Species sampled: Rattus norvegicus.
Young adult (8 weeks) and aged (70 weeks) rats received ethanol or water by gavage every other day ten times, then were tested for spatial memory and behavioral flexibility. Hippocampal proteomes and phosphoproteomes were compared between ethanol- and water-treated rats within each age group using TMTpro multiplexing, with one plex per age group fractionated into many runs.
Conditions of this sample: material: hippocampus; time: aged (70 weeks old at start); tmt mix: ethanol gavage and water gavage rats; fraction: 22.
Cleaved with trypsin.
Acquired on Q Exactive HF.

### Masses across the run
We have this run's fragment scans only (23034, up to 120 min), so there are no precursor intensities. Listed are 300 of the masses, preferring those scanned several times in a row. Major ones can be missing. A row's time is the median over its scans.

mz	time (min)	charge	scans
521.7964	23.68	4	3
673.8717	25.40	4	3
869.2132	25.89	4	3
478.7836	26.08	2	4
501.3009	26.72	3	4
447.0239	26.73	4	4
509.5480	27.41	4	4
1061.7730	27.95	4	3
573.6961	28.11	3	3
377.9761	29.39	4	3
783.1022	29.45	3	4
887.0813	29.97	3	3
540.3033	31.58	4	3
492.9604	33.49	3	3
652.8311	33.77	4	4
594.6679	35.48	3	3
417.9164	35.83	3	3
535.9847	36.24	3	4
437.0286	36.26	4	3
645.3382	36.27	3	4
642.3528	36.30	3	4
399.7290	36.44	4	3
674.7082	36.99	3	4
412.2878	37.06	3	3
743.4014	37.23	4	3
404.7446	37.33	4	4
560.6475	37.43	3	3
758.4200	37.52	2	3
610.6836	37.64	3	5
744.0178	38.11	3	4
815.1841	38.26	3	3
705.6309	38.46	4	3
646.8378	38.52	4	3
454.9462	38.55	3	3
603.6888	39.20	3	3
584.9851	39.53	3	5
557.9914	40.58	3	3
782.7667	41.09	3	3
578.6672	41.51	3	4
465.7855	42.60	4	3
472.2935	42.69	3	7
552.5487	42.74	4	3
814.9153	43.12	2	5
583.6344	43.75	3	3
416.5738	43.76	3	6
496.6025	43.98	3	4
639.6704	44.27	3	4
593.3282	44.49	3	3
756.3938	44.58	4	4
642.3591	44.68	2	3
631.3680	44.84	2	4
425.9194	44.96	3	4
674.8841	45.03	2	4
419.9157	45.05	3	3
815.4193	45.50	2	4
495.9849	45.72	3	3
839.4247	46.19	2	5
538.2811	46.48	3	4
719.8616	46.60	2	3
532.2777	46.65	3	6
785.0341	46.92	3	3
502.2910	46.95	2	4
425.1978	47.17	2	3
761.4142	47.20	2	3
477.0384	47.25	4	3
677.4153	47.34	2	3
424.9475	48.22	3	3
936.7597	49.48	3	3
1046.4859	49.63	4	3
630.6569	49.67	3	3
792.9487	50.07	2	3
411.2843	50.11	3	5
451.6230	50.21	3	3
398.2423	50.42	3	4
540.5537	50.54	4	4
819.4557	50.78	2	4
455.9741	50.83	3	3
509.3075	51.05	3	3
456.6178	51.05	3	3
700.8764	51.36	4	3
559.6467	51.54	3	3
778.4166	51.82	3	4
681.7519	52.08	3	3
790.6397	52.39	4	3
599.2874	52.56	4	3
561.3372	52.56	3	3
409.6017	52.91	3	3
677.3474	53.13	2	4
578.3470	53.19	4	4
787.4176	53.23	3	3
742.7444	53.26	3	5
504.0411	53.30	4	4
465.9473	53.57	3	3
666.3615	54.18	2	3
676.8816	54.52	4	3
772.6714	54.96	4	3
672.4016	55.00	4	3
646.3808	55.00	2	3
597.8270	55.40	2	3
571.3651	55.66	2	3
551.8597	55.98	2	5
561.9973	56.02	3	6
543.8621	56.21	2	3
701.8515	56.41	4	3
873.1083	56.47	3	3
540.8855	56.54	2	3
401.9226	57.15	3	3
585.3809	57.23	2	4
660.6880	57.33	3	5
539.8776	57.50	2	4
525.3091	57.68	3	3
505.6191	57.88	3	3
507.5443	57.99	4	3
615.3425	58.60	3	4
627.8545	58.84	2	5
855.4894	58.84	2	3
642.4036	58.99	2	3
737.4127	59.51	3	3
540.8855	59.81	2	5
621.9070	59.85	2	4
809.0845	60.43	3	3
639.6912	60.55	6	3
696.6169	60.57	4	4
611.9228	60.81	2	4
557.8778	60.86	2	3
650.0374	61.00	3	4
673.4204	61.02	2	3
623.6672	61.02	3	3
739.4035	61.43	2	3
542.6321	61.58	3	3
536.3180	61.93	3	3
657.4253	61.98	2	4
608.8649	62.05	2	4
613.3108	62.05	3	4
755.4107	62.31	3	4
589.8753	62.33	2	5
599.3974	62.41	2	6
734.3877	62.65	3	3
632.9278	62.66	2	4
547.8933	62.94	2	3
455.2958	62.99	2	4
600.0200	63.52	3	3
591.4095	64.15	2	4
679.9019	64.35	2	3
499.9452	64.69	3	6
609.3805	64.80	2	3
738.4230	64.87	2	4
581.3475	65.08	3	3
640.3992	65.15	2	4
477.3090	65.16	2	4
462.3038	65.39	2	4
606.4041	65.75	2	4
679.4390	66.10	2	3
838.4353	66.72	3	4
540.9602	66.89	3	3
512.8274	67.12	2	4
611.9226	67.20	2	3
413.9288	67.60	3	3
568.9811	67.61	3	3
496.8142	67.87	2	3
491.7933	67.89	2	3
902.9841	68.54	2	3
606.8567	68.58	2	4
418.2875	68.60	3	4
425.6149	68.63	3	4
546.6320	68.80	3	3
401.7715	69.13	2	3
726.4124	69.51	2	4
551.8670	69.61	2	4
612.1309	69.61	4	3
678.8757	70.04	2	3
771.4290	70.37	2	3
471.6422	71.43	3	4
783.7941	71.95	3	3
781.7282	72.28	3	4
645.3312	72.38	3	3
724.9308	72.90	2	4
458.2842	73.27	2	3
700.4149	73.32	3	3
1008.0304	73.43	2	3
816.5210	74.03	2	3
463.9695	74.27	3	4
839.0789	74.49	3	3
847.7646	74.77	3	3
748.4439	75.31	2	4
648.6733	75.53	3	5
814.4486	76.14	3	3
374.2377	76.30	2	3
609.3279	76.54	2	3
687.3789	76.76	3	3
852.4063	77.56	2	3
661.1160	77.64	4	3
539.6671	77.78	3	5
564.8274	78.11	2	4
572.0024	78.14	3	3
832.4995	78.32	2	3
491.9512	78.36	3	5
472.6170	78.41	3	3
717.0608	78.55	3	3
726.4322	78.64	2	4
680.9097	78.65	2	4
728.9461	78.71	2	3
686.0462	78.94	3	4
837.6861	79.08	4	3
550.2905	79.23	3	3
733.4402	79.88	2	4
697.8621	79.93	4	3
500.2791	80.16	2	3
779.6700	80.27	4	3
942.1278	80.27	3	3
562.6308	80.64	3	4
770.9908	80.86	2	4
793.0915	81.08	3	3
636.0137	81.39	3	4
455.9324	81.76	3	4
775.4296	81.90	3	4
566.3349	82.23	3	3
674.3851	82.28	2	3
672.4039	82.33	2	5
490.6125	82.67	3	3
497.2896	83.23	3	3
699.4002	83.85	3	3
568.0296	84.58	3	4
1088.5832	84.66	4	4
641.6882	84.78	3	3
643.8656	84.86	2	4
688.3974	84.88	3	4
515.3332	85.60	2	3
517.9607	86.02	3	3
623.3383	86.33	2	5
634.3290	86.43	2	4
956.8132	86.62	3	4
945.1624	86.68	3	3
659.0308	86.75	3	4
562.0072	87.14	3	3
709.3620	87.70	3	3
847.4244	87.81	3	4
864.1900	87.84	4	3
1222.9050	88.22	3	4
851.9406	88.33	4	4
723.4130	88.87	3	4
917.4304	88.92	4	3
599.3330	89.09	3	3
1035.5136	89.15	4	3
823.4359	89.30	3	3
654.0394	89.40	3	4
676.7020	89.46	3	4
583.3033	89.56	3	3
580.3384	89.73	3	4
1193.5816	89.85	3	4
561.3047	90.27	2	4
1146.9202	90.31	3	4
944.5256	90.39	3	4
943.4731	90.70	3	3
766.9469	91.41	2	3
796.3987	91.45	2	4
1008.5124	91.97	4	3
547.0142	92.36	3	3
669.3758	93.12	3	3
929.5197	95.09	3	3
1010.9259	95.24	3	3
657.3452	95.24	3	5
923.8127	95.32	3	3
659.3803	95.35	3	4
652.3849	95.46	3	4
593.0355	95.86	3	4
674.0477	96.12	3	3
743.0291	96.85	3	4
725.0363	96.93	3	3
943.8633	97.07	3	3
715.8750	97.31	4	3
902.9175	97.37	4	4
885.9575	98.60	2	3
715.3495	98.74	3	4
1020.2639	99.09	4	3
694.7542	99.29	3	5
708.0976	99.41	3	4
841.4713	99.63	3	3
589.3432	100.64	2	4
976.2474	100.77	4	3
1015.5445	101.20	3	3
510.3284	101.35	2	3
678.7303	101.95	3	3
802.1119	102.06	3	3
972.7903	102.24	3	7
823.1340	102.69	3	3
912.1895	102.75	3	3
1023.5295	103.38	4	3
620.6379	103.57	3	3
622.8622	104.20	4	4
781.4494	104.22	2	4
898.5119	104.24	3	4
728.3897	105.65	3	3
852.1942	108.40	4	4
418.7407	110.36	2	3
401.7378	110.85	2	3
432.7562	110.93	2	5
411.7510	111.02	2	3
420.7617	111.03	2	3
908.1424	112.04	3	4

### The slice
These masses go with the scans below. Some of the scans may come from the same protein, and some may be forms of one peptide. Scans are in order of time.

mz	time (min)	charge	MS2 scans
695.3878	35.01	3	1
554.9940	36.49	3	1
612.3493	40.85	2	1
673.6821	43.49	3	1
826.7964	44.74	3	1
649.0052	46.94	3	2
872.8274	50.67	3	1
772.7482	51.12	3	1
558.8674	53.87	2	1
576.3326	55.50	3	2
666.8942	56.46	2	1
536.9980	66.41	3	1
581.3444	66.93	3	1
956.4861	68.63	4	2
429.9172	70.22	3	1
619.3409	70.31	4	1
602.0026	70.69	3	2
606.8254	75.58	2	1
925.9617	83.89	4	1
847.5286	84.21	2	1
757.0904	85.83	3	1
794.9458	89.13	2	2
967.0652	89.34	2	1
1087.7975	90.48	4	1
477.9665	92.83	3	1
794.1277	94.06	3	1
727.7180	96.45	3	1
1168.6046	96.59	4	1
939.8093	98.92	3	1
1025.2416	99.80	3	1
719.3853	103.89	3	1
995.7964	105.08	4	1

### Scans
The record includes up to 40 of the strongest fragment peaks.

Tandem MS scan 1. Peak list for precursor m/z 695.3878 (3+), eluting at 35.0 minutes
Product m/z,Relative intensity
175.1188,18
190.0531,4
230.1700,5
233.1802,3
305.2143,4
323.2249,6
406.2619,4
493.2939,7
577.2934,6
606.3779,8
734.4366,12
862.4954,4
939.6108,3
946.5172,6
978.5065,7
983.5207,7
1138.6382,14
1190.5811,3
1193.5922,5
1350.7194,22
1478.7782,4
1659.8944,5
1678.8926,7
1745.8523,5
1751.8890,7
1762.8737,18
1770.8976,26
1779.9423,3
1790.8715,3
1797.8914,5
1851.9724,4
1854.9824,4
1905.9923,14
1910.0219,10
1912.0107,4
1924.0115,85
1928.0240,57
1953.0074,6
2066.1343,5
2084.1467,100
Candidates: {"[TMTpro]-TSIQPDK[TMTpro]ESTVDR": "99%"}
Protein: RB binding protein 6, ubiquitin ligase (Rbbp6, A0ABK0LEQ4)
Peak annotations: 175.1188 = y1, 305.2143 = cleaved tag, 406.2619 = b1, 493.2939 = b2, 577.2934 = y5, 606.3779 = b3, 734.4366 = b4, 946.5172 = b6, 1138.6382 = y7, 1350.7194 = y9, 1478.7782 = y10, 1678.8926 = y12, 1910.0219 = b12, 2084.1467 = p

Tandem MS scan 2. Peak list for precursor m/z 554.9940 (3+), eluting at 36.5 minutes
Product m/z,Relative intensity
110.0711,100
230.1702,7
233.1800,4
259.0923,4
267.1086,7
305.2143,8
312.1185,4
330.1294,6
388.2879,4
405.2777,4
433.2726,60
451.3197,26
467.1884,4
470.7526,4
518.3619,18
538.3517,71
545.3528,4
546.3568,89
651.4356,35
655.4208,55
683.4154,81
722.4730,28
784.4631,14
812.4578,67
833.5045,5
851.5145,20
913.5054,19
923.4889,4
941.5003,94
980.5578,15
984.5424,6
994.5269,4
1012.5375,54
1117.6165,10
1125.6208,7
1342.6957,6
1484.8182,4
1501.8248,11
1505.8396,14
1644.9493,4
Candidates: {"[TMTpro]-QIHEEALSK[TMTpro]": "99%"}
Protein: Presequence protease, mitochondrial (Pitrm1, A0A0G2K6D5)
Peak annotations: 110.0711 = immonium H, 259.0923 = EE internal, 267.1086 = HE internal, 305.2143 = cleaved tag, 312.1185 = EEA-H2O internal, 330.1294 = EEA internal, 405.2777 = a1, 433.2726 = b1, 451.3197 = y1, 467.1884 = HEEA internal, 518.3619 = a2, 538.3517 = y2, 546.3568 = b2, 651.4356 = y3, 655.4208 = a3, 683.4154 = b3, 722.4730 = y4, 784.4631 = a4, 812.4578 = b4, 833.5045 = y5-H2O, 851.5145 = y5, 913.5054 = a5, 923.4889 = b5-H2O, 941.5003 = b5, 980.5578 = y6, 984.5424 = a6, 994.5269 = b6-H2O, 1012.5375 = b6, 1117.6165 = y7, 1125.6208 = b7

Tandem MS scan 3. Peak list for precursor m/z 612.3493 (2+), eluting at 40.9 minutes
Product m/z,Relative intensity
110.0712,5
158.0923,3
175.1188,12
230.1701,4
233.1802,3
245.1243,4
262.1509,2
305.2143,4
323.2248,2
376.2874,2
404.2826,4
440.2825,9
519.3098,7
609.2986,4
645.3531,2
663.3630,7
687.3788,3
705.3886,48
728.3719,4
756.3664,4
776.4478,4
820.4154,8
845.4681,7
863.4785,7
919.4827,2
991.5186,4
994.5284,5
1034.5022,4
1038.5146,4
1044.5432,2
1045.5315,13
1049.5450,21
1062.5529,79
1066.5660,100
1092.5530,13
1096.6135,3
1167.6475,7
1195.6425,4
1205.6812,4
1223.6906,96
Candidates: {"[TMTpro]-VN[Deamidated]GSLSVSR": "99%"}
Protein: Protein phosphatase 1E (Ppm1e, Q80Z30)
Peak annotations: 158.0923 = y1-NH3, 175.1188 = y1, 245.1243 = y2-NH3, 262.1509 = y2, 305.2143 = cleaved tag, 376.2874 = a1, 404.2826 = b1, 519.3098 = b2, 645.3531 = b4-H2O, 663.3630 = b4, 687.3788 = y7-H2O, 705.3886 = y7, 776.4478 = b5, 820.4154 = y8, 845.4681 = b6-H2O, 863.4785 = b6, 1223.6906 = p

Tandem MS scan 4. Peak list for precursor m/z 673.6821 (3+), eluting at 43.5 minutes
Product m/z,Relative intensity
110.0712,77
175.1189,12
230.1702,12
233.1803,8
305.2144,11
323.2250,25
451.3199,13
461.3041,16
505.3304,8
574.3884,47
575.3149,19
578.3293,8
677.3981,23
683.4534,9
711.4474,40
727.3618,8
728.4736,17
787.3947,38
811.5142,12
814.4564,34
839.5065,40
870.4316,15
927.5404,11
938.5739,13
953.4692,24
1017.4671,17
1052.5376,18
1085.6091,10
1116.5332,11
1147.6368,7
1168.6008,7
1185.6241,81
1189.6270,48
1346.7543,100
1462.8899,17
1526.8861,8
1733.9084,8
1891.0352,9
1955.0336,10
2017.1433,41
Candidates: {"[TMTpro]-GVLHQVM[Oxidation]M[Oxidation]PDSEALR": "99%"}
Protein: DnaJ homolog subfamily C member 11 (Dnajc11, A6IUF7)
Peak annotations: 110.0712 = immonium H, 175.1189 = y1, 305.2144 = cleaved tag, 461.3041 = b2, 574.3884 = b3, 575.3149 = y5, 683.4534 = a4, 711.4474 = b4, 787.3947 = y7, 811.5142 = a5, 839.5065 = b5, 870.4316 = y8-CH4SO, 938.5739 = b6, 1017.4671 = y9-CH4SO, 1085.6091 = b7, 1116.5332 = y10-CH4SO

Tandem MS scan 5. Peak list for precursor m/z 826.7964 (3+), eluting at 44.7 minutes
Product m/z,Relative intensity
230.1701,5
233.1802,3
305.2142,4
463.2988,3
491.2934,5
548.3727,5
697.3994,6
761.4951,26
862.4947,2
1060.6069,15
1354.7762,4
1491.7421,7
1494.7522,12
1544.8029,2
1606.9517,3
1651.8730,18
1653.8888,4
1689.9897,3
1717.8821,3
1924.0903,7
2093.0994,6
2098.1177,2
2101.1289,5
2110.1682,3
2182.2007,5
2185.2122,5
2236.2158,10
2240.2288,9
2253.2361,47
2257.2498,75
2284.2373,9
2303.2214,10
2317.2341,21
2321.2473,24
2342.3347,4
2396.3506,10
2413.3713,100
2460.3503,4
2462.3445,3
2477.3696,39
Candidates: {"[TMTpro]-WSFM[Oxidation]NK[TMTpro]PSDGRPK[TMTpro]": "90%"}
Protein: NADH dehydrogenase [ubiquinone] flavoprotein 1, mitochondrial (Ndufv1, A0A8I6ALF5)
Peak annotations: 305.2142 = cleaved tag, 463.2988 = a1, 491.2934 = b1, 548.3727 = y2, 697.3994 = a3, 761.4951 = y4, 1060.6069 = y7, 1354.7762 = b6-CH4SO, 1606.9517 = y9, 1653.8888 = b9-CH4SO, 1689.9897 = y10-CH4SO, 1717.8821 = b9, 1924.0903 = y12-CH4SO

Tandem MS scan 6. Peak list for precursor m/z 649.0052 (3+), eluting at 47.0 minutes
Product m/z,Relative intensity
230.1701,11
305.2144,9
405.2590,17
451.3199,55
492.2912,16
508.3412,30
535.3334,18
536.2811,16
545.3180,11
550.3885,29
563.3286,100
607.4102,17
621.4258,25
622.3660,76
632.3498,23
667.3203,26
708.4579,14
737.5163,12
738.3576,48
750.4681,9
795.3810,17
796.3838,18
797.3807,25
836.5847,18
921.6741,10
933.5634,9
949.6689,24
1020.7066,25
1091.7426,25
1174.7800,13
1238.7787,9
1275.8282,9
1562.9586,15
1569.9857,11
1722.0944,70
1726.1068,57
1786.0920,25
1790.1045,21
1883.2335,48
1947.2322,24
Candidates: {"[TMTpro]-AC[Carbamidomethyl]MAGPSDTEAVK[TMTpro]": "99%"}
Protein: Kinectin 1 (Ktn1, A0A8I6A4W2)
Peak annotations: 305.2144 = cleaved tag, 451.3199 = y1, 536.2811 = b2, 550.3885 = y2, 621.4258 = y3, 667.3203 = b3, 738.3576 = b4, 750.4681 = y4, 795.3810 = b5

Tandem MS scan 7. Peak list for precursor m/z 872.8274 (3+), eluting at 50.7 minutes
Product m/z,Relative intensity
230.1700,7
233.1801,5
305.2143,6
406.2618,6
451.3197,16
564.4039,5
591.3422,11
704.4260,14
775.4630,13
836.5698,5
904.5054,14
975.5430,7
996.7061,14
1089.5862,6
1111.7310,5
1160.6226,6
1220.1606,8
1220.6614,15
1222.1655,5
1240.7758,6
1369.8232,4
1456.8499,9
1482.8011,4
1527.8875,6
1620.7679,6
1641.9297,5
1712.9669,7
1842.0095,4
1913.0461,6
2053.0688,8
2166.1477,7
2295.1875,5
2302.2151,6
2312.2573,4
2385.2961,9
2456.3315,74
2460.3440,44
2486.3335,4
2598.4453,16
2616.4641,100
Candidates: {"[TMTpro]-TANLAEANASEEDK[TMTpro]IK[TMTpro]": "99%"}
Protein: RB binding protein 6, ubiquitin ligase (Rbbp6, A0ABK0LEQ4)
Peak annotations: 305.2143 = cleaved tag, 406.2618 = b1, 451.3197 = y1, 564.4039 = y2, 591.3422 = b3, 704.4260 = b4, 775.4630 = b5, 904.5054 = b6, 975.5430 = b7, 996.7061 = y3, 1089.5862 = b8, 1111.7310 = y4, 1160.6226 = b9, 1240.7758 = y5, 1369.8232 = y6, 1456.8499 = y7, 1527.8875 = y8, 1620.7679 = b13, 1641.9297 = y9, 1712.9669 = y10, 1842.0095 = y11, 1913.0461 = y12, 2053.0688 = b14, 2166.1477 = b15, 2616.4641 = p

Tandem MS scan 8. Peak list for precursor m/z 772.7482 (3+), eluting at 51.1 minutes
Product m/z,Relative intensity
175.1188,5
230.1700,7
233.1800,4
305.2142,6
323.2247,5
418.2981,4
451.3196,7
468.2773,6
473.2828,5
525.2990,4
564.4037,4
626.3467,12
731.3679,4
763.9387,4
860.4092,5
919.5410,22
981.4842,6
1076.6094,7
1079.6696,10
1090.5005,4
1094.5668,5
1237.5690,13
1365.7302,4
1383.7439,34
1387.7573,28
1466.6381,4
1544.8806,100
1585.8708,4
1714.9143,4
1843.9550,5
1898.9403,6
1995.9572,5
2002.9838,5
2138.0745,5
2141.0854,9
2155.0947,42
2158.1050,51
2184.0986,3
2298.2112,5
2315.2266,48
Candidates: {"[TMTpro]-IK[TMTpro]NDFTEEEEAQVR": "90%"}
Protein: S-phase kinase-associated protein 1 (Skp1, Q6PEC4)
Peak annotations: 175.1188 = y1, 305.2142 = cleaved tag, 418.2981 = b1, 473.2828 = y4, 731.3679 = y6, 860.4092 = y7, 1079.6696 = b4, 1090.5005 = y9, 1237.5690 = y10, 1466.6381 = y12, 1585.8708 = b8, 1714.9143 = b9, 1843.9550 = b10, 1898.9403 = y13

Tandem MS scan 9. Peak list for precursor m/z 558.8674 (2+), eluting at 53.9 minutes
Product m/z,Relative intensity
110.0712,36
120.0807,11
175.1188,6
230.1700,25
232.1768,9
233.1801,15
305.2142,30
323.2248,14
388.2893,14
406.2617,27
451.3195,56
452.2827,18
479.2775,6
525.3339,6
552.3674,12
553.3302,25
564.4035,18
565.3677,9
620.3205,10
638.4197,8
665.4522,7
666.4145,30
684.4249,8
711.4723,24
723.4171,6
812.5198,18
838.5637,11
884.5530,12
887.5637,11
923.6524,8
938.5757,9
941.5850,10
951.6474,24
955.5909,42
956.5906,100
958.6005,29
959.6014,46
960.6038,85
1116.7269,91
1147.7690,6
Candidates: unknown

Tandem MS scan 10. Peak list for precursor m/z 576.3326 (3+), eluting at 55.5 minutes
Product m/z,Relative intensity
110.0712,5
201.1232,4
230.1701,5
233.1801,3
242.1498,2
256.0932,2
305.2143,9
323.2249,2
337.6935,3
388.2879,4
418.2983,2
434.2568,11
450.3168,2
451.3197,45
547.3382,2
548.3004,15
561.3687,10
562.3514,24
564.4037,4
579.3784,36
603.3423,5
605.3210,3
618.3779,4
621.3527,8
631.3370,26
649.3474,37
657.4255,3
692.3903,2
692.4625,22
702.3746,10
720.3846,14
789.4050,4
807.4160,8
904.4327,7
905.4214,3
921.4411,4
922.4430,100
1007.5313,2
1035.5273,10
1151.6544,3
Candidates: {"[TMTpro]-ENTASDILQK[TMTpro]": "99%"}
Protein: DnaJ homolog subfamily C member 11 (Dnajc11, A6IUF7)
Peak annotations: 242.1498 = LQ internal, 305.2143 = cleaved tag, 434.2568 = b1, 451.3197 = y1, 548.3004 = b2, 561.3687 = y2-H2O, 562.3514 = y2-NH3, 579.3784 = y2, 621.3527 = a3, 631.3370 = b3-H2O, 649.3474 = b3, 692.3903 = a4, 692.4625 = y3, 702.3746 = b4-H2O, 720.3846 = b4, 789.4050 = b5-H2O, 807.4160 = b5, 904.4327 = b6-H2O, 905.4214 = b6-NH3, 922.4430 = b6, 1007.5313 = a7, 1035.5273 = b7

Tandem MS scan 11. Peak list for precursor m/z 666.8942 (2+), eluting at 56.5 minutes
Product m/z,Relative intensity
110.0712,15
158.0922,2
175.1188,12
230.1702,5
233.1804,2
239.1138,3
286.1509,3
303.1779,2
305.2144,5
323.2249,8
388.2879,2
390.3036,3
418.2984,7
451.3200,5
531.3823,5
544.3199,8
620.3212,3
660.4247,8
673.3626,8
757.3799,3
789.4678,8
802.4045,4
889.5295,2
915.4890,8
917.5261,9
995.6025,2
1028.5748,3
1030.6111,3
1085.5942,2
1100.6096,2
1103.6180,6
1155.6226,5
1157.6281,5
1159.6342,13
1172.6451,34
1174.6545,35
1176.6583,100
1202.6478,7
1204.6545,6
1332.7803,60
Candidates: {"[TMTpro]-LLEEQLQR": "99%"}
Protein: Kinectin 1 (Ktn1, A0A8I6A4W2)
Peak annotations: 158.0922 = y1-NH3, 175.1188 = y1, 286.1509 = y2-NH3, 303.1779 = y2, 305.2144 = cleaved tag, 390.3036 = a1, 418.2984 = b1, 531.3823 = b2, 544.3199 = y4, 660.4247 = b3, 673.3626 = y5, 789.4678 = b4, 802.4045 = y6, 889.5295 = a5, 915.4890 = y7, 917.5261 = b5, 1030.6111 = b6, 1332.7803 = p

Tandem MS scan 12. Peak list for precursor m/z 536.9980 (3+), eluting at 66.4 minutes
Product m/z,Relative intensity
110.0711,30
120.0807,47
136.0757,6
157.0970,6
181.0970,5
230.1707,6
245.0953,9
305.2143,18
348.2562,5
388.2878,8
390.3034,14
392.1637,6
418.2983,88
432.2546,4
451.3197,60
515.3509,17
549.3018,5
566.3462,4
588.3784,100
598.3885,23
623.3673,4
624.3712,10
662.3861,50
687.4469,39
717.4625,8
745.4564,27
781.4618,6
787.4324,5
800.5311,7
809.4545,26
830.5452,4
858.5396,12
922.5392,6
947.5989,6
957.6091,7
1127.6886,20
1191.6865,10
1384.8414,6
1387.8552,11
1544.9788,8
Candidates: {"[TMTpro]-IPM[Oxidation]FIVHK[TMTpro]": "99%"}
Protein: Prolyl endopeptidase (Prep, O70196)
Peak annotations: 110.0711 = immonium H, 120.0807 = immonium F, 245.0953 = PM[Oxidation] internal, 305.2143 = cleaved tag, 390.3034 = a1, 392.1637 = PM[Oxidation]F internal, 418.2983 = b1, 451.3197 = y1, 515.3509 = b2, 588.3784 = y2, 598.3885 = b3-CH4SO, 662.3861 = b3, 687.4469 = y3, 745.4564 = b4-CH4SO, 781.4618 = a4, 800.5311 = y4, 809.4545 = b4, 858.5396 = b5-CH4SO, 922.5392 = b5, 947.5989 = y5, 957.6091 = b6-CH4SO, 1127.6886 = y7-CH4SO, 1191.6865 = y7

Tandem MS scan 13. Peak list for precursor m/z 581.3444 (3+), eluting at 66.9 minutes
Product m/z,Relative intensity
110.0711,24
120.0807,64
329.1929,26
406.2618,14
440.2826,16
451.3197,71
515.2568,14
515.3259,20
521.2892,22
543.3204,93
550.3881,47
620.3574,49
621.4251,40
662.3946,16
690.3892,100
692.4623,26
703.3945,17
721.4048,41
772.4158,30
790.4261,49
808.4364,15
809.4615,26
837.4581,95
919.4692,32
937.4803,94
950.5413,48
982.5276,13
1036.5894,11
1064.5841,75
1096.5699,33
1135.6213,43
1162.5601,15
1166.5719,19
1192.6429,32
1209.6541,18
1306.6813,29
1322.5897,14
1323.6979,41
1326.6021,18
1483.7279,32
Candidates: {"[TMTpro]-DTVTSELAAVK[TMTpro]": "98%"}
Protein: Mitogen-activated protein kinase kinase kinase kinase (Map4k2, A6HZG5)
Peak annotations: 451.3197 = y1, 521.2892 = b2, 550.3881 = y2, 620.3574 = b3, 621.4251 = y3, 692.4623 = y4, 703.3945 = b4-H2O, 721.4048 = b4, 790.4261 = b5-H2O, 808.4364 = b5, 919.4692 = b6-H2O, 937.4803 = b6, 1192.6429 = b9

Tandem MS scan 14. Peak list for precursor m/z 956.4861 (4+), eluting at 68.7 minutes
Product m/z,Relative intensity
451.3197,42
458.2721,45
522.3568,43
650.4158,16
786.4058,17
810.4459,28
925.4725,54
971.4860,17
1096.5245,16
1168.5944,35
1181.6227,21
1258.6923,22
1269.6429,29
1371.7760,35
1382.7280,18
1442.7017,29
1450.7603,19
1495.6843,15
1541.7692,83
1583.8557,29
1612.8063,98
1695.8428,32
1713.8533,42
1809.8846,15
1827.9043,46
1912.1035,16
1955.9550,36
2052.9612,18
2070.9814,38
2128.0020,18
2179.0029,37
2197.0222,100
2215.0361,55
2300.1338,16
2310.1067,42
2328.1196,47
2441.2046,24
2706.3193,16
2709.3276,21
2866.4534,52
Candidates: {"[TMTpro]-GTEGHQGPLTC[Carbamidomethyl]VATNQDGSLILTGSVDC[Carbamidomethyl]QAK[TMTpro]": "99%"}
Protein: Angio-associated, migratory cell protein (Aamp, G3V7V2)
Peak annotations: 451.3197 = y1, 522.3568 = y2, 650.4158 = y3, 786.4058 = b5, 810.4459 = y4, 925.4725 = y5, 971.4860 = b7, 1168.5944 = y8, 1181.6227 = b9, 1269.6429 = y9, 1382.7280 = y10, 1442.7017 = b11, 1541.7692 = b12, 1612.8063 = b13, 1695.8428 = b14-H2O, 1713.8533 = b14, 1809.8846 = b15-H2O, 1827.9043 = b15, 1955.9550 = b16, 2052.9612 = b17-H2O, 2070.9814 = b17, 2128.0020 = b18, 2197.0222 = b19-H2O, 2215.0361 = b19, 2300.1338 = a20, 2310.1067 = b20-H2O, 2328.1196 = b20, 2441.2046 = b21

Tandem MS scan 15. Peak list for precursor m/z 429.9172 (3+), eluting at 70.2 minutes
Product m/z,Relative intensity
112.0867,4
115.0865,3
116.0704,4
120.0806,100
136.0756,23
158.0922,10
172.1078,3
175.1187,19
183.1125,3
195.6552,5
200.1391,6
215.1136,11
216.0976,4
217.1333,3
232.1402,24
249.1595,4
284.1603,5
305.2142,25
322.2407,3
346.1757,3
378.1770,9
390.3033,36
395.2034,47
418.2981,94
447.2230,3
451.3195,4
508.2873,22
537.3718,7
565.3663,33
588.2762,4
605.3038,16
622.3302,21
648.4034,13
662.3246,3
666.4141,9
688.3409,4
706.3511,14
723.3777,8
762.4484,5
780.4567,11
Candidates: {"[TMTpro]-IFTNLYGR": "99%"}
Protein: NADH dehydrogenase [ubiquinone] flavoprotein 1, mitochondrial (Ndufv1, A0A8I6ALF5)
Peak annotations: 112.0867 = immonium R-NH3, 120.0806 = immonium F, 136.0756 = immonium Y, 158.0922 = y1-NH3, 175.1187 = y1, 215.1136 = y2-NH3, 216.0976 = TN internal, 232.1402 = y2, 305.2142 = cleaved tag, 378.1770 = y3-NH3, 390.3033 = a1, 395.2034 = y3, 418.2981 = b1, 508.2873 = y4, 537.3718 = a2, 565.3663 = b2, 605.3038 = y5-NH3, 622.3302 = y5, 648.4034 = b3-H2O, 666.4141 = b3, 706.3511 = y6-NH3, 723.3777 = y6, 762.4484 = b4-H2O, 780.4567 = b4

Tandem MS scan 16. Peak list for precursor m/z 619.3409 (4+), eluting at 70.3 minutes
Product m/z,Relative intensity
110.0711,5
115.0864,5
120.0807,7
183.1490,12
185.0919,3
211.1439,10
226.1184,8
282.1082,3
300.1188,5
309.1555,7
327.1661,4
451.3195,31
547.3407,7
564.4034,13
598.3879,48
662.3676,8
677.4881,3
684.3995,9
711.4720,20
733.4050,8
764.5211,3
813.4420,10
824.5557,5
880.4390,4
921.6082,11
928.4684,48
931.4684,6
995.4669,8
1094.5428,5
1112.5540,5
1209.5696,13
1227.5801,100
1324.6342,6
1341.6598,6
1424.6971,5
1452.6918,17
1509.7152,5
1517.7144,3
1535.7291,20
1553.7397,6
Candidates: {"[TMTpro]-LEHEDPSDPQTPLIFK[TMTpro]": "99%"}
Protein: Presequence protease, mitochondrial (Pitrm1, A0A0G2K6D5)
Peak annotations: 110.0711 = immonium H, 120.0807 = immonium F, 183.1490 = PL-CO internal, 185.0919 = PS internal, 211.1439 = PL internal, 226.1184 = PQ internal, 282.1082 = DPS-H2O internal, 300.1188 = DPS internal, 309.1555 = PQT-H2O internal, 327.1661 = PQT internal, 451.3195 = y1, 547.3407 = b2, 598.3879 = y2, 684.3995 = b3, 711.4720 = y3, 813.4420 = b4, 824.5557 = y4, 921.6082 = y5, 928.4684 = b5, 1094.5428 = b7-H2O, 1112.5540 = b7, 1209.5696 = b8-H2O, 1227.5801 = b8, 1324.6342 = b9, 1424.6971 = a10, 1452.6918 = b10, 1535.7291 = b11-H2O, 1553.7397 = b11

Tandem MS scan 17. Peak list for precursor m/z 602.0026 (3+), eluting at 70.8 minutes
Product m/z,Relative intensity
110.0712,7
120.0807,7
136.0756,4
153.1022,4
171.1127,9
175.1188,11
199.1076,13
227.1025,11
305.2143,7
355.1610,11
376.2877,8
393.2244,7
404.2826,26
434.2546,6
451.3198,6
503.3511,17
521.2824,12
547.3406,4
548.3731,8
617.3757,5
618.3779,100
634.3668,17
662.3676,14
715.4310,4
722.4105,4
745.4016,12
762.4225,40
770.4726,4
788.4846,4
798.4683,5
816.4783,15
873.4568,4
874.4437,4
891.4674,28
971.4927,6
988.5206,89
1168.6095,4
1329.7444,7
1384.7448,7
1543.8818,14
Candidates: {"[TMTpro]-VVDPTPEQLQAFR": "99%"}
Protein: RAF proto-oncogene serine/threonine-protein kinase (Raf1, P11345)
Peak annotations: 120.0807 = immonium F, 171.1127 = PT-CO internal, 175.1188 = y1, 199.1076 = PT internal, 227.1025 = PE internal, 305.2143 = cleaved tag, 355.1610 = PEQ internal, 376.2877 = a1, 393.2244 = y3, 404.2826 = b1, 503.3511 = b2, 521.2824 = y4, 618.3779 = b3, 634.3668 = y5, 715.4310 = b4, 745.4016 = y6-NH3, 762.4225 = y6, 788.4846 = a5, 798.4683 = b5-H2O, 816.4783 = b5, 873.4568 = y7-H2O, 874.4437 = y7-NH3, 891.4674 = y7, 971.4927 = y8-NH3, 988.5206 = y8, 1168.6095 = y10-H2O

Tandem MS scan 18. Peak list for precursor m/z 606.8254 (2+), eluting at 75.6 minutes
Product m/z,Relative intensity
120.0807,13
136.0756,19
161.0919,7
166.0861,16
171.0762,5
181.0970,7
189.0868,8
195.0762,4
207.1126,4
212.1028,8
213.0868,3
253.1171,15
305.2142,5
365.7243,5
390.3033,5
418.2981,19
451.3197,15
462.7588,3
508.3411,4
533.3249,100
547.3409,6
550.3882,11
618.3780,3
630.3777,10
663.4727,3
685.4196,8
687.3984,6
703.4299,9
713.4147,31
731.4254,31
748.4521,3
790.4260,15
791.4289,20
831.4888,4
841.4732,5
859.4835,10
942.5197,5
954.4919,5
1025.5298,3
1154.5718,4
Candidates: {"[TMTpro]-LDPTQTSF": "99%"}
Protein: Protein NDRG2 (Ndrg2, Q8VBU2)
Peak annotations: 120.0807 = immonium F, 161.0919 = TS-CO internal, 166.0861 = y1, 171.0762 = TS-H2O internal, 189.0868 = TS internal, 213.0868 = DP internal, 253.1171 = y2, 305.2142 = cleaved tag, 390.3033 = a1, 418.2981 = b1, 533.3249 = b2, 630.3777 = b3, 703.4299 = a4, 713.4147 = b4-H2O, 731.4254 = b4, 831.4888 = a5, 841.4732 = b5-H2O, 859.4835 = b5, 942.5197 = b6-H2O

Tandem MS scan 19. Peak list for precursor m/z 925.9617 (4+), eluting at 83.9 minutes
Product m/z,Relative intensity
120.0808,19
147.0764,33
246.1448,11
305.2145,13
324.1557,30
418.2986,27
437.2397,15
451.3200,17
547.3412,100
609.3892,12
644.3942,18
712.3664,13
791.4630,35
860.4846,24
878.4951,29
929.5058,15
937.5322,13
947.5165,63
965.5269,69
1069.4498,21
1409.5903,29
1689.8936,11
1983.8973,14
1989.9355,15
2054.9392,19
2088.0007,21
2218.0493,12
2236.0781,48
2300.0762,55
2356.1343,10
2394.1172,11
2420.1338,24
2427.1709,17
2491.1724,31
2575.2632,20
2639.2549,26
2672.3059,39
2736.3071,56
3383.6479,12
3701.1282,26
Candidates: {"[TMTpro]-IEPFSSPPELPDVM[Oxidation]K[TMTpro]PQDSGGSANEQAVQ, carrying a sodium ion in place of a proton (+21.982 Da) at an undetermined site": "30%", "[TMTpro]-IEPFSSPPELP[Oxidation]DVMK[TMTpro]PQDSGGSANEQAVQ plus a sodium ion in place of a proton (+21.982 Da), site not determined": "5%"}
Protein: Elongin-B (Elob, P62870), if the peptide is right
Peak annotations, assuming the first: 120.0808 = immonium F, 147.0764 = y1, 246.1448 = y2, 305.2145 = cleaved tag, 324.1557 = PPE internal, 418.2986 = b1, 437.2397 = PPEL internal, 547.3412 = b2, 644.3942 = b3, 791.4630 = b4, 860.4846 = b5-H2O, 878.4951 = b5, 937.5322 = a6, 947.5165 = b6-H2O, 965.5269 = b6, 1069.4498 = y11, 1409.5903 = y14, 2088.0007 = y17, 2236.0781 = y19-CH4SO, 2300.0762 = y19, 2575.2632 = y22-CH4SO, 2639.2549 = y22, 2672.3059 = y23-CH4SO, 2736.3071 = y23

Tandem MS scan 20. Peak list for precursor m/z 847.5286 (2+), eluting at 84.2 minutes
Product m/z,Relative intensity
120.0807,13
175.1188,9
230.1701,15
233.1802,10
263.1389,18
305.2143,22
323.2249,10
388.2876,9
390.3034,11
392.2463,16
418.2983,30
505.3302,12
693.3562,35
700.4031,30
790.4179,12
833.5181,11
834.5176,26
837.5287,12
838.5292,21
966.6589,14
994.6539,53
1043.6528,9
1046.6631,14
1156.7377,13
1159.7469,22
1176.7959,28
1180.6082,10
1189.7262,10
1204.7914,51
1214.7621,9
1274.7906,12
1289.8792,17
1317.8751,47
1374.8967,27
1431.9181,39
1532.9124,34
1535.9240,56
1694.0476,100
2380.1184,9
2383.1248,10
Candidates: {"[TMTpro]-SIGK[TMTpro]PLLGGPF": "99%"}
Protein: Similar to SCO cytochrome oxidase deficient homolog 1 (Yeast) (Predicted) (Sco1, A6HFH6)
Peak annotations: 120.0807 = immonium F, 263.1389 = y2, 305.2143 = cleaved tag, 392.2463 = b1, 505.3302 = b2, 700.4031 = y7, 838.5292 = p-H2O++, 966.6589 = a4, 994.6539 = b4, 1176.7959 = a6, 1189.7262 = y9, 1204.7914 = b6, 1289.8792 = a7, 1317.8751 = b7, 1374.8967 = b8, 1431.9181 = b9, 1694.0476 = p

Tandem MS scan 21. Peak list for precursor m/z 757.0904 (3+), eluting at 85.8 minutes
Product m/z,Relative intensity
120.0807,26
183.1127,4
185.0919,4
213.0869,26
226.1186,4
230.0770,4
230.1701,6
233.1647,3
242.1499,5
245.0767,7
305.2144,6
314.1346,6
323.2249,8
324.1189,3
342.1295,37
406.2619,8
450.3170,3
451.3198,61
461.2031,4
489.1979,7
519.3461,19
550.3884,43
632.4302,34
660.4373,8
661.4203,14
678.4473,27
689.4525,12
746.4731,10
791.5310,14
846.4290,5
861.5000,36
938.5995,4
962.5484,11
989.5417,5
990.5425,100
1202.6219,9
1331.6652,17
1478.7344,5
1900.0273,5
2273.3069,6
Candidates: {"[TMTpro]-TIIGGDEPDEFLQVK[TMTpro]": "99%"}
Protein: Membrane-associated guanylate kinase, WW and PDZ domain-containing protein 2 (Magi2, O88382)
Peak annotations: 120.0807 = immonium F, 185.0919 = PD-CO internal, 213.0869 = PD internal, 230.0770 = GGD internal, 242.1499 = LQ internal, 245.0767 = DE internal, 305.2144 = cleaved tag, 324.1189 = DEP-H2O internal, 342.1295 = DEP internal, 406.2619 = b1, 451.3198 = y1, 489.1979 = PDEF internal, 519.3461 = b2, 550.3884 = y2, 632.4302 = b3, 660.4373 = y3-H2O, 661.4203 = y3-NH3, 678.4473 = y3, 689.4525 = b4, 746.4731 = b5, 791.5310 = y4, 861.5000 = b6, 938.5995 = y5, 962.5484 = a7, 990.5425 = b7, 1202.6219 = b9, 1331.6652 = b10, 1478.7344 = b11

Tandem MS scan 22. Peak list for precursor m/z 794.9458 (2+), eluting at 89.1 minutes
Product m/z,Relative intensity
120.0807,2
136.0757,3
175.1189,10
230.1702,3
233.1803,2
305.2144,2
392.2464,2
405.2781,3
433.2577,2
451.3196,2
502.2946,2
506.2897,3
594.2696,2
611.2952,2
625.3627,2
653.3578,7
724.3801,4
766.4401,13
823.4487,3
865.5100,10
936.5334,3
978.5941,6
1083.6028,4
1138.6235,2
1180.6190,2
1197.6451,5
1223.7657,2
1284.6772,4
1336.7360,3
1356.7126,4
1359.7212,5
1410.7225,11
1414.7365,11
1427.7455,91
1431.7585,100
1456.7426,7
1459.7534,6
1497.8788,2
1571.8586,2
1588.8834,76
Candidates: {"[TMTpro]-SNFLVLC[Carbamidomethyl]YLR": "99%"}
Protein: Prolyl endopeptidase (Prep, O70196)
Peak annotations: 120.0807 = immonium F, 136.0757 = immonium Y, 175.1189 = y1, 305.2144 = cleaved tag, 392.2464 = b1, 433.2577 = y3-H2O, 506.2897 = b2, 594.2696 = y4-NH3, 611.2952 = y4, 625.3627 = a3, 653.3578 = b3, 724.3801 = y5, 766.4401 = b4, 823.4487 = y6, 865.5100 = b5, 936.5334 = y7, 978.5941 = b6, 1083.6028 = y8, 1138.6235 = b7, 1180.6190 = y9-NH3, 1197.6451 = y9, 1588.8834 = p

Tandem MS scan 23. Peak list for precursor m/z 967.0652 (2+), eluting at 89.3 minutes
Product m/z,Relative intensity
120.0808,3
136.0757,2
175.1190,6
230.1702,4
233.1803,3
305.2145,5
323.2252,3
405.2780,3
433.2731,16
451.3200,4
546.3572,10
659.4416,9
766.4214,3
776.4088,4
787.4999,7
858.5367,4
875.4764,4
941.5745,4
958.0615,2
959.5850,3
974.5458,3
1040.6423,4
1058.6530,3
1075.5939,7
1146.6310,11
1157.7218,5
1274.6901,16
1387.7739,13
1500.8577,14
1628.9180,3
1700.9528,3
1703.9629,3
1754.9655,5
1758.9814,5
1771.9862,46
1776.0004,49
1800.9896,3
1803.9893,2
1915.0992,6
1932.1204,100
Candidates: {"[TMTpro]-QLLQATVVLC[Carbamidomethyl]QSLR": "99%"}
Protein: SEC14 domain and spectrin repeat-containing protein 1 (Sestd1, B5DFL9)
Peak annotations: 175.1190 = y1, 305.2145 = cleaved tag, 405.2780 = a1, 433.2731 = b1, 546.3572 = b2, 659.4416 = b3, 776.4088 = y6, 787.4999 = b4, 858.5367 = b5, 875.4764 = y7, 941.5745 = b6-H2O, 958.0615 = p-H2O++, 959.5850 = b6, 974.5458 = y8, 1040.6423 = b7-H2O, 1058.6530 = b7, 1075.5939 = y9, 1146.6310 = y10, 1157.7218 = b8, 1274.6901 = y11, 1387.7739 = y12, 1500.8577 = y13

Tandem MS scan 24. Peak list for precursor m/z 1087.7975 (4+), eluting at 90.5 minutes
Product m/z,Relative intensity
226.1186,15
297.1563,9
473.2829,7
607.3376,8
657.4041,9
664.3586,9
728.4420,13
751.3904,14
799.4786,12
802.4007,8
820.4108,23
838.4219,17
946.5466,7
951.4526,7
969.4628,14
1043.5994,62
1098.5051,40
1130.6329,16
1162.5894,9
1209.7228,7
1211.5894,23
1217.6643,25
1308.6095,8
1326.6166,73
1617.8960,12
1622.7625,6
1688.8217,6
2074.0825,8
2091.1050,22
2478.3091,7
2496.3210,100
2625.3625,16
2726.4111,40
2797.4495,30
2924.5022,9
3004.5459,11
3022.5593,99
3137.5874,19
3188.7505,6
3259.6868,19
Candidates: {"[TMTpro]-SSQGSSMEIDPQATEPGQLRPDDSLTVSSPFAAAIAGAVR": "99%"}
Protein: SH3 and multiple ankyrin repeat domains protein 2 (Shank2, Q9QX74)
Peak annotations: 226.1186 = PQ internal, 297.1563 = PQA internal, 473.2829 = y5, 607.3376 = b3, 657.4041 = y7, 664.3586 = b4, 728.4420 = y8, 751.3904 = b5, 799.4786 = y9, 820.4108 = b6-H2O, 838.4219 = b6, 946.5466 = y10, 951.4526 = b7-H2O, 969.4628 = b7, 1043.5994 = y11, 1098.5051 = b8, 1130.6329 = y12, 1211.5894 = b9, 1217.6643 = y13, 1326.6166 = b10, 1617.8960 = y17, 1622.7625 = b13, 2478.3091 = y25-H2O, 2496.3210 = y25, 2625.3625 = y26, 2726.4111 = y27, 2797.4495 = y28, 3004.5459 = y30-H2O, 3022.5593 = y30, 3137.5874 = y31

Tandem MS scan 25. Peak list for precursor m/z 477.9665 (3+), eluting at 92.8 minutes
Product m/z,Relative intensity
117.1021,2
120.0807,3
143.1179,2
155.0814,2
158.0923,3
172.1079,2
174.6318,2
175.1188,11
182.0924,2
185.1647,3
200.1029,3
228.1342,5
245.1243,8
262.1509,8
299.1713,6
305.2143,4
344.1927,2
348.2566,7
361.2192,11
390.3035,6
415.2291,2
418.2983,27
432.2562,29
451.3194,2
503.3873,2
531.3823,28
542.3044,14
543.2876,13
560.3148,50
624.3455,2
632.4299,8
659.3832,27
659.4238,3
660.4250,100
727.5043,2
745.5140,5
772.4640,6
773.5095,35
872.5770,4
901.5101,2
Candidates: {"[TMTpro]-LLEIVQAVSR": "99%"}
Protein: Laminin subunit alpha-5 (Lama5, F1MAN8)
Peak annotations: 158.0923 = y1-NH3, 172.1079 = y3-H2O++, 175.1188 = y1, 200.1029 = QA internal, 228.1342 = VQ internal, 245.1243 = y2-NH3, 262.1509 = y2, 299.1713 = VQA internal, 305.2143 = cleaved tag, 344.1927 = y3-NH3, 361.2192 = y3, 390.3035 = a1, 415.2291 = y4-NH3, 418.2983 = b1, 432.2562 = y4, 503.3873 = a2, 531.3823 = b2, 542.3044 = y5-H2O, 543.2876 = y5-NH3, 560.3148 = y5, 632.4299 = a3, 659.3832 = y6, 660.4250 = b3, 745.5140 = a4, 772.4640 = y7, 773.5095 = b4, 872.5770 = b5, 901.5101 = y8

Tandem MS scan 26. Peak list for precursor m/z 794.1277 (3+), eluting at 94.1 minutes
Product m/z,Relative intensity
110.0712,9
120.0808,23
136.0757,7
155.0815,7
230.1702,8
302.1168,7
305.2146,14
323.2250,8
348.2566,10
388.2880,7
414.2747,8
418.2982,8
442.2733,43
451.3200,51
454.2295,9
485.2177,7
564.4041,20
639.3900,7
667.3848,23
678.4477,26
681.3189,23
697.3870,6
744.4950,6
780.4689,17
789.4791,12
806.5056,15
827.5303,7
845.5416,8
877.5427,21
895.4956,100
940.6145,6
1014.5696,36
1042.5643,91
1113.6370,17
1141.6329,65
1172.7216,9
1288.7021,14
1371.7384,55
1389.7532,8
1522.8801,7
Candidates: {"[TMTpro]-HPQLDFVFTLAQNLK[TMTpro] at M+1": "99%"}
Protein: Utrophin (Utrn, G3V7L1)
Peak annotations: 110.0712 = immonium H, 120.0808 = immonium F, 305.2146 = cleaved tag, 414.2747 = a1, 442.2733 = b1, 451.3200 = y1, 454.2295 = PQLD internal, 564.4041 = y2, 639.3900 = a3, 667.3848 = b3, 678.4477 = y3, 780.4689 = b4, 789.4791 = y4-NH3, 806.5056 = y4, 877.5427 = y5, 895.4956 = b5, 1014.5696 = a6, 1042.5643 = b6, 1113.6370 = a7, 1141.6329 = b7, 1288.7021 = b8, 1371.7384 = b9-H2O, 1389.7532 = b9

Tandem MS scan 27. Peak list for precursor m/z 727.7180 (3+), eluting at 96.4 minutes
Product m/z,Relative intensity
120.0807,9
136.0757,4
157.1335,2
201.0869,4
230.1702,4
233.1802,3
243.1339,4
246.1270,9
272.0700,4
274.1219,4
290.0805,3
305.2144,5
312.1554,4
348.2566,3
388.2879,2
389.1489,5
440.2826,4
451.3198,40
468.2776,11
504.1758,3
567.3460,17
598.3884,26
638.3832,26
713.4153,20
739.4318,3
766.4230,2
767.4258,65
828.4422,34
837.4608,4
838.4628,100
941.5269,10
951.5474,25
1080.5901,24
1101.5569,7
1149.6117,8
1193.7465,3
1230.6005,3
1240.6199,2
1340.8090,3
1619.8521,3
Candidates: {"[TMTpro]-YVAEALEC[Carbamidomethyl]LDDFK[TMTpro]": "99%"}
Protein: WD and tetratricopeptide repeats protein 1 (Wdtc1, A6ISW4)
Peak annotations: 120.0807 = immonium F, 136.0757 = immonium Y, 201.0869 = AE internal, 243.1339 = LE internal, 246.1270 = C[Carbamidomethyl]L-CO internal, 272.0700 = EC[Carbamidomethyl]-H2O internal, 274.1219 = C[Carbamidomethyl]L internal, 290.0805 = EC[Carbamidomethyl] internal, 305.2144 = cleaved tag, 389.1489 = C[Carbamidomethyl]LD internal, 440.2826 = a1, 451.3198 = y1, 468.2776 = b1, 504.1758 = C[Carbamidomethyl]LDD internal, 567.3460 = b2, 598.3884 = y2, 638.3832 = b3, 713.4153 = y3, 739.4318 = a4, 767.4258 = b4, 828.4422 = y4, 838.4628 = b5, 941.5269 = y5, 951.5474 = b6, 1080.5901 = b7, 1101.5569 = y6, 1230.6005 = y7, 1240.6199 = b8

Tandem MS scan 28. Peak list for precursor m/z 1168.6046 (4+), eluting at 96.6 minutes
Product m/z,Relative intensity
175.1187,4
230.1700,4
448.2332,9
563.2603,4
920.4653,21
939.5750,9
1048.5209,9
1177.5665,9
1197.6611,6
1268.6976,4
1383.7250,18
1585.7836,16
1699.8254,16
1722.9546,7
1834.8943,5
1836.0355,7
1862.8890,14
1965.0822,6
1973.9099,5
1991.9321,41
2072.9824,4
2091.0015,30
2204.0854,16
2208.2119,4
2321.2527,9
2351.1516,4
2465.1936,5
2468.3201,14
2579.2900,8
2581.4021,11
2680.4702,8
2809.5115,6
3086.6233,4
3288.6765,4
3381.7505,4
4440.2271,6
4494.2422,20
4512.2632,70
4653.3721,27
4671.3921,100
Candidates: {"[TMTpro]-SK[TMTpro]DEEADSDNYEVLFNLEELK[TMTpro]LEQPFIDC[Carbamidomethyl]IR": "98%"}
Protein: Prolyl endopeptidase-like (Prepl, Q5HZA6)
Peak annotations: 175.1187 = y1, 448.2332 = y3, 563.2603 = y4, 920.4653 = y7, 939.5750 = b3, 1048.5209 = y8, 1177.5665 = y9, 1197.6611 = b5, 1268.6976 = b6, 1383.7250 = b7, 1585.7836 = b9, 1699.8254 = b10, 1722.9546 = y11, 1834.8943 = a11, 1836.0355 = y12, 1862.8890 = b11, 1965.0822 = y13, 1973.9099 = b12-H2O, 1991.9321 = b12, 2072.9824 = b13-H2O, 2091.0015 = b13, 2204.0854 = b14, 2321.2527 = y16, 2351.1516 = b15, 2465.1936 = b16, 2468.3201 = y17, 2581.4021 = y18, 2680.4702 = y19, 2809.5115 = y20, 3086.6233 = y22, 3288.6765 = y24, 3381.7505 = b21, 4671.3921 = p

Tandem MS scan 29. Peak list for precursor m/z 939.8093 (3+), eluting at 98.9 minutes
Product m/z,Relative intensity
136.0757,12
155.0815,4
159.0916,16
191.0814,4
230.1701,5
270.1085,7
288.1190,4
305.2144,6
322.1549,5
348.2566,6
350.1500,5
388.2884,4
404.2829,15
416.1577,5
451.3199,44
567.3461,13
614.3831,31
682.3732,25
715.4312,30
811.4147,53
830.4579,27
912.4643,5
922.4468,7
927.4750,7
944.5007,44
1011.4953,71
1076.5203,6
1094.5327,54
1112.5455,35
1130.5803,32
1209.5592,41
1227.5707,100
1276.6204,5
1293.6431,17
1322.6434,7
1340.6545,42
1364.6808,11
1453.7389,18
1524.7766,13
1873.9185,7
Candidates: {"[TMTpro]-VYDEEATDLLAYWNDTYK[TMTpro]": "99%"}
Protein: protein-serine/threonine phosphatase (Ssh2, A0ABK0L091)
Peak annotations: 136.0757 = immonium Y, 159.0916 = immonium W, 270.1085 = ATD-H2O internal, 288.1190 = ATD internal, 305.2144 = cleaved tag, 322.1549 = YW-CO internal, 350.1500 = YW internal, 404.2829 = b1, 416.1577 = WND internal, 451.3199 = y1, 567.3461 = b2, 614.3831 = y2, 682.3732 = b3, 715.4312 = y3, 811.4147 = b4, 830.4579 = y4, 922.4468 = b5-H2O, 927.4750 = y5-NH3, 944.5007 = y5, 1011.4953 = b6, 1094.5327 = b7-H2O, 1112.5455 = b7, 1130.5803 = y6, 1209.5592 = b8-H2O, 1227.5707 = b8, 1276.6204 = y7-NH3, 1293.6431 = y7, 1322.6434 = b9-H2O, 1340.6545 = b9, 1364.6808 = y8, 1453.7389 = b10, 1524.7766 = b11, 1873.9185 = b13

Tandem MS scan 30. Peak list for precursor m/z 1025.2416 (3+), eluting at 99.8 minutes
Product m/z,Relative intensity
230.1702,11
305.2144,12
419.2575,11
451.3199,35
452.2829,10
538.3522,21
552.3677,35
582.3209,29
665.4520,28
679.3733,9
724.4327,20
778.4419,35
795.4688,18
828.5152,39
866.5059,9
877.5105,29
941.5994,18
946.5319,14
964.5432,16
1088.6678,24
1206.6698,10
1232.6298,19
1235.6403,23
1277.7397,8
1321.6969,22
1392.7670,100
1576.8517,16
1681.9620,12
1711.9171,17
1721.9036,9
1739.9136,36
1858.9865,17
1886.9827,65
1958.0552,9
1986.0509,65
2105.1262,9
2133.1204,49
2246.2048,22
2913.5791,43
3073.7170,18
Candidates: {"[TMTpro]-FYTEK[TMTpro]DPSYFVFLYLTK[TMTpro]": "99%"}
Protein: Prolyl endopeptidase-like (Prepl, Q5HZA6)
Peak annotations: 305.2144 = cleaved tag, 451.3199 = y1, 452.2829 = b1, 552.3677 = y2, 665.4520 = y3, 828.5152 = y4, 941.5994 = y5, 1088.6678 = y6, 1277.7397 = b5, 1392.7670 = b6, 1576.8517 = b8, 1681.9620 = y11, 1711.9171 = a9, 1721.9036 = b9-H2O, 1739.9136 = b9, 1858.9865 = a10, 1886.9827 = b10, 1958.0552 = a11, 1986.0509 = b11, 2105.1262 = a12, 2133.1204 = b12, 2246.2048 = b13, 3073.7170 = p

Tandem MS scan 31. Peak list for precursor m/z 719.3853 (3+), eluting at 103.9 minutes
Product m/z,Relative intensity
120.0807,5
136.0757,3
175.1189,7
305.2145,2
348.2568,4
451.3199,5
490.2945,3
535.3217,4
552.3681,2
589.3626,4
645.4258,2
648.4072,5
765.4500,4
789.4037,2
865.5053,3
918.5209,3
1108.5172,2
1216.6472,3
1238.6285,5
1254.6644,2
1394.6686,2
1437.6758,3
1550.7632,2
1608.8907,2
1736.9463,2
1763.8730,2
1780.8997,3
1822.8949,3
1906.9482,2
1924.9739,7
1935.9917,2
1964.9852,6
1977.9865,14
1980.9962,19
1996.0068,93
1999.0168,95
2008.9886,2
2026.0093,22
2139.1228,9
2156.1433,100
Candidates: {"[TMTpro]-ANVISELNSILQQMNR with a sodium ion in place of a proton (+21.982 Da); the site is not settled": "40%"}
Protein: SH3 and multiple ankyrin repeat domains protein 2 (Shank2, Q9QX74), if the peptide is right
Peak annotations: 175.1189 = y1, 305.2145 = cleaved tag, 348.2568 = a1, 490.2945 = b2, 589.3626 = b3, 789.4037 = y6, 1216.6472 = y10, 1254.6644 = b9, 1437.6758 = y12-NH3, 1550.7632 = y13-NH3, 1608.8907 = b12, 1736.9463 = b13, 1763.8730 = y15-NH3, 1780.8997 = y15, 2156.1433 = p

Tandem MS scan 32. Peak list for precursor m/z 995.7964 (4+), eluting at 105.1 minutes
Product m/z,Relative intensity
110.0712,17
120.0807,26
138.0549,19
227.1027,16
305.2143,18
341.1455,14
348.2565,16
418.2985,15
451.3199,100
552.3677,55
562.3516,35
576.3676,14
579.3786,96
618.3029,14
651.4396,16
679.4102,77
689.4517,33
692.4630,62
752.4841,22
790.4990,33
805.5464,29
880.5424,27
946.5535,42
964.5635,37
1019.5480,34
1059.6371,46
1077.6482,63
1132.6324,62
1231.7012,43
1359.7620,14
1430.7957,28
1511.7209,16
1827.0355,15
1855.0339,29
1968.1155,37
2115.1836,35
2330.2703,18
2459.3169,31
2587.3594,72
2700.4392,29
Candidates: {"[TMTpro]-LTGLTSSIPEMILGHLFSQEELSGNSELIQK[TMTpro]": "99%"}
Protein: Protein NDRG2 (Ndrg2, Q8VBU2)
Peak annotations: 110.0712 = immonium H, 120.0807 = immonium F, 227.1027 = PE internal, 305.2143 = cleaved tag, 418.2985 = b1, 451.3199 = y1, 562.3516 = y2-NH3, 576.3676 = b3, 579.3786 = y2, 689.4517 = b4, 692.4630 = y3, 790.4990 = b5, 805.5464 = y4, 946.5535 = b7-H2O, 964.5635 = b7, 1059.6371 = b8-H2O, 1077.6482 = b8, 1827.0355 = a15, 1855.0339 = b15, 1968.1155 = b16, 2115.1836 = b17, 2330.2703 = b19, 2459.3169 = b20

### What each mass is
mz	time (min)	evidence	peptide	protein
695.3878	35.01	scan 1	[TMTpro]-TSIQPDK[TMTpro]ESTVDR	Rbbp6
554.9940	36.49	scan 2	[TMTpro]-QIHEEALSK[TMTpro]	Pitrm1
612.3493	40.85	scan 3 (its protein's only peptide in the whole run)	[TMTpro]-VN[Deamidated]GSLSVSR	Ppm1e (rests on one peptide)
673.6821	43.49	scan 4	[TMTpro]-GVLHQVM[Oxidation]M[Oxidation]PDSEALR	Dnajc11
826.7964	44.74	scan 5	[TMTpro]-WSFM[Oxidation]NK[TMTpro]PSDGRPK[TMTpro]	Ndufv1
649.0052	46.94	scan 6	[TMTpro]-AC[Carbamidomethyl]MAGPSDTEAVK[TMTpro]	Ktn1
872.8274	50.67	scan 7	[TMTpro]-TANLAEANASEEDK[TMTpro]IK[TMTpro]	Rbbp6
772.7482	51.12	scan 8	[TMTpro]-IK[TMTpro]NDFTEEEEAQVR	Skp1
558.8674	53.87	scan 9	no label	-
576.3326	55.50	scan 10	[TMTpro]-ENTASDILQK[TMTpro]	Dnajc11
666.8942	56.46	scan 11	[TMTpro]-LLEEQLQR	Ktn1
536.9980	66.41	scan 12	[TMTpro]-IPM[Oxidation]FIVHK[TMTpro]	Prep
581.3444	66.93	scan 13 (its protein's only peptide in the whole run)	[TMTpro]-DTVTSELAAVK[TMTpro]	Map4k2 (rests on one peptide)
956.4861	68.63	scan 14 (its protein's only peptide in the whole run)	[TMTpro]-GTEGHQGPLTC[Carbamidomethyl]VATNQDGSLILTGSVDC[Carbamidomethyl]QAK[TMTpro]	Aamp (rests on one peptide)
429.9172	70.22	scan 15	[TMTpro]-IFTNLYGR	Ndufv1
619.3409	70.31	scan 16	[TMTpro]-LEHEDPSDPQTPLIFK[TMTpro]	Pitrm1
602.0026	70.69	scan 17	[TMTpro]-VVDPTPEQLQAFR	Raf1
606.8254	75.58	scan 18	[TMTpro]-LDPTQTSF	Ndrg2
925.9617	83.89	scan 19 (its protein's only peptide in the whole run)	[TMTpro]-IEPFSSPPELPDVM[Oxidation]K[TMTpro]PQDSGGSANEQAVQ and a sodium ion in place of a proton (+21.982 Da), position not fixed by the fragments (only a guess)	Elob, if the peptide is right (rests on one peptide)
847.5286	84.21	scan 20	[TMTpro]-SIGK[TMTpro]PLLGGPF	Sco1
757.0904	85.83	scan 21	[TMTpro]-TIIGGDEPDEFLQVK[TMTpro]	Magi2
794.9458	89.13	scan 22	[TMTpro]-SNFLVLC[Carbamidomethyl]YLR	Prep
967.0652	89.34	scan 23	[TMTpro]-QLLQATVVLC[Carbamidomethyl]QSLR	Sestd1
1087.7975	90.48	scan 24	[TMTpro]-SSQGSSMEIDPQATEPGQLRPDDSLTVSSPFAAAIAGAVR	Shank2
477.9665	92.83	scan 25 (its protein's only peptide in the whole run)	[TMTpro]-LLEIVQAVSR	Lama5 (rests on one peptide)
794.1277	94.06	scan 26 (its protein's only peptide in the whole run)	[TMTpro]-HPQLDFVFTLAQNLK[TMTpro] at M+1	Utrn (rests on one peptide)
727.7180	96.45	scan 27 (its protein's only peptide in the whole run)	[TMTpro]-YVAEALEC[Carbamidomethyl]LDDFK[TMTpro]	Wdtc1 (rests on one peptide)
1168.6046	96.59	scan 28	[TMTpro]-SK[TMTpro]DEEADSDNYEVLFNLEELK[TMTpro]LEQPFIDC[Carbamidomethyl]IR	Prepl
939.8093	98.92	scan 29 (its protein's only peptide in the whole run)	[TMTpro]-VYDEEATDLLAYWNDTYK[TMTpro]	Ssh2 (rests on one peptide)
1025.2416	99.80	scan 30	[TMTpro]-FYTEK[TMTpro]DPSYFVFLYLTK[TMTpro]	Prepl
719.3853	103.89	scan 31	[TMTpro]-ANVISELNSILQQMNR + a sodium ion in place of a proton (+21.982 Da) (site open) (only a guess)	Shank2, if the peptide is right
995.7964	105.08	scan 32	[TMTpro]-LTGLTSSIPEMILGHLFSQEELSGNSELIQK[TMTpro]	Ndrg2

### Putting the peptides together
- Scans 1 and 7: 2 peptides of RB binding protein 6, ubiquitin ligase (Rbbp6, A0ABK0LEQ4). These scans cover residues 117-132 and 1458-1470 of its 1827 residues.
- Scans 2 and 16: 2 peptides of Presequence protease, mitochondrial (Pitrm1, A0A0G2K6D5). These scans cover residues 183-198 and 278-286 of its 1035 residues.
- Scans 4 and 10: 2 peptides of DnaJ homolog subfamily C member 11 (Dnajc11, A6IUF7). These scans cover residues 425-434 and 533-547 of its 559 residues.
- Scans 5 and 15: 2 peptides of NADH dehydrogenase [ubiquinone] flavoprotein 1, mitochondrial (Ndufv1, A0A8I6ALF5). These scans cover residues 41-48 and 99-111 of its 464 residues.
- Scans 6 and 11: 2 peptides of Kinectin 1 (Ktn1, A0A8I6A4W2). These scans cover residues 686-693 and 1078-1090 of its 1325 residues.
- Scans 12 and 22: 2 peptides of Prolyl endopeptidase (Prep, O70196). These scans cover residues 346-355 and 450-457 of its 710 residues.
- Scans 18 and 32: 2 peptides of Protein NDRG2 (Ndrg2, Q8VBU2). These scans cover residues 186-216 and 278-285 of its 371 residues.
- Scans 28 and 30: 2 peptides of Prolyl endopeptidase-like (Prepl, Q5HZA6). These scans cover residues 131-161 and 243-259 of its 726 residues.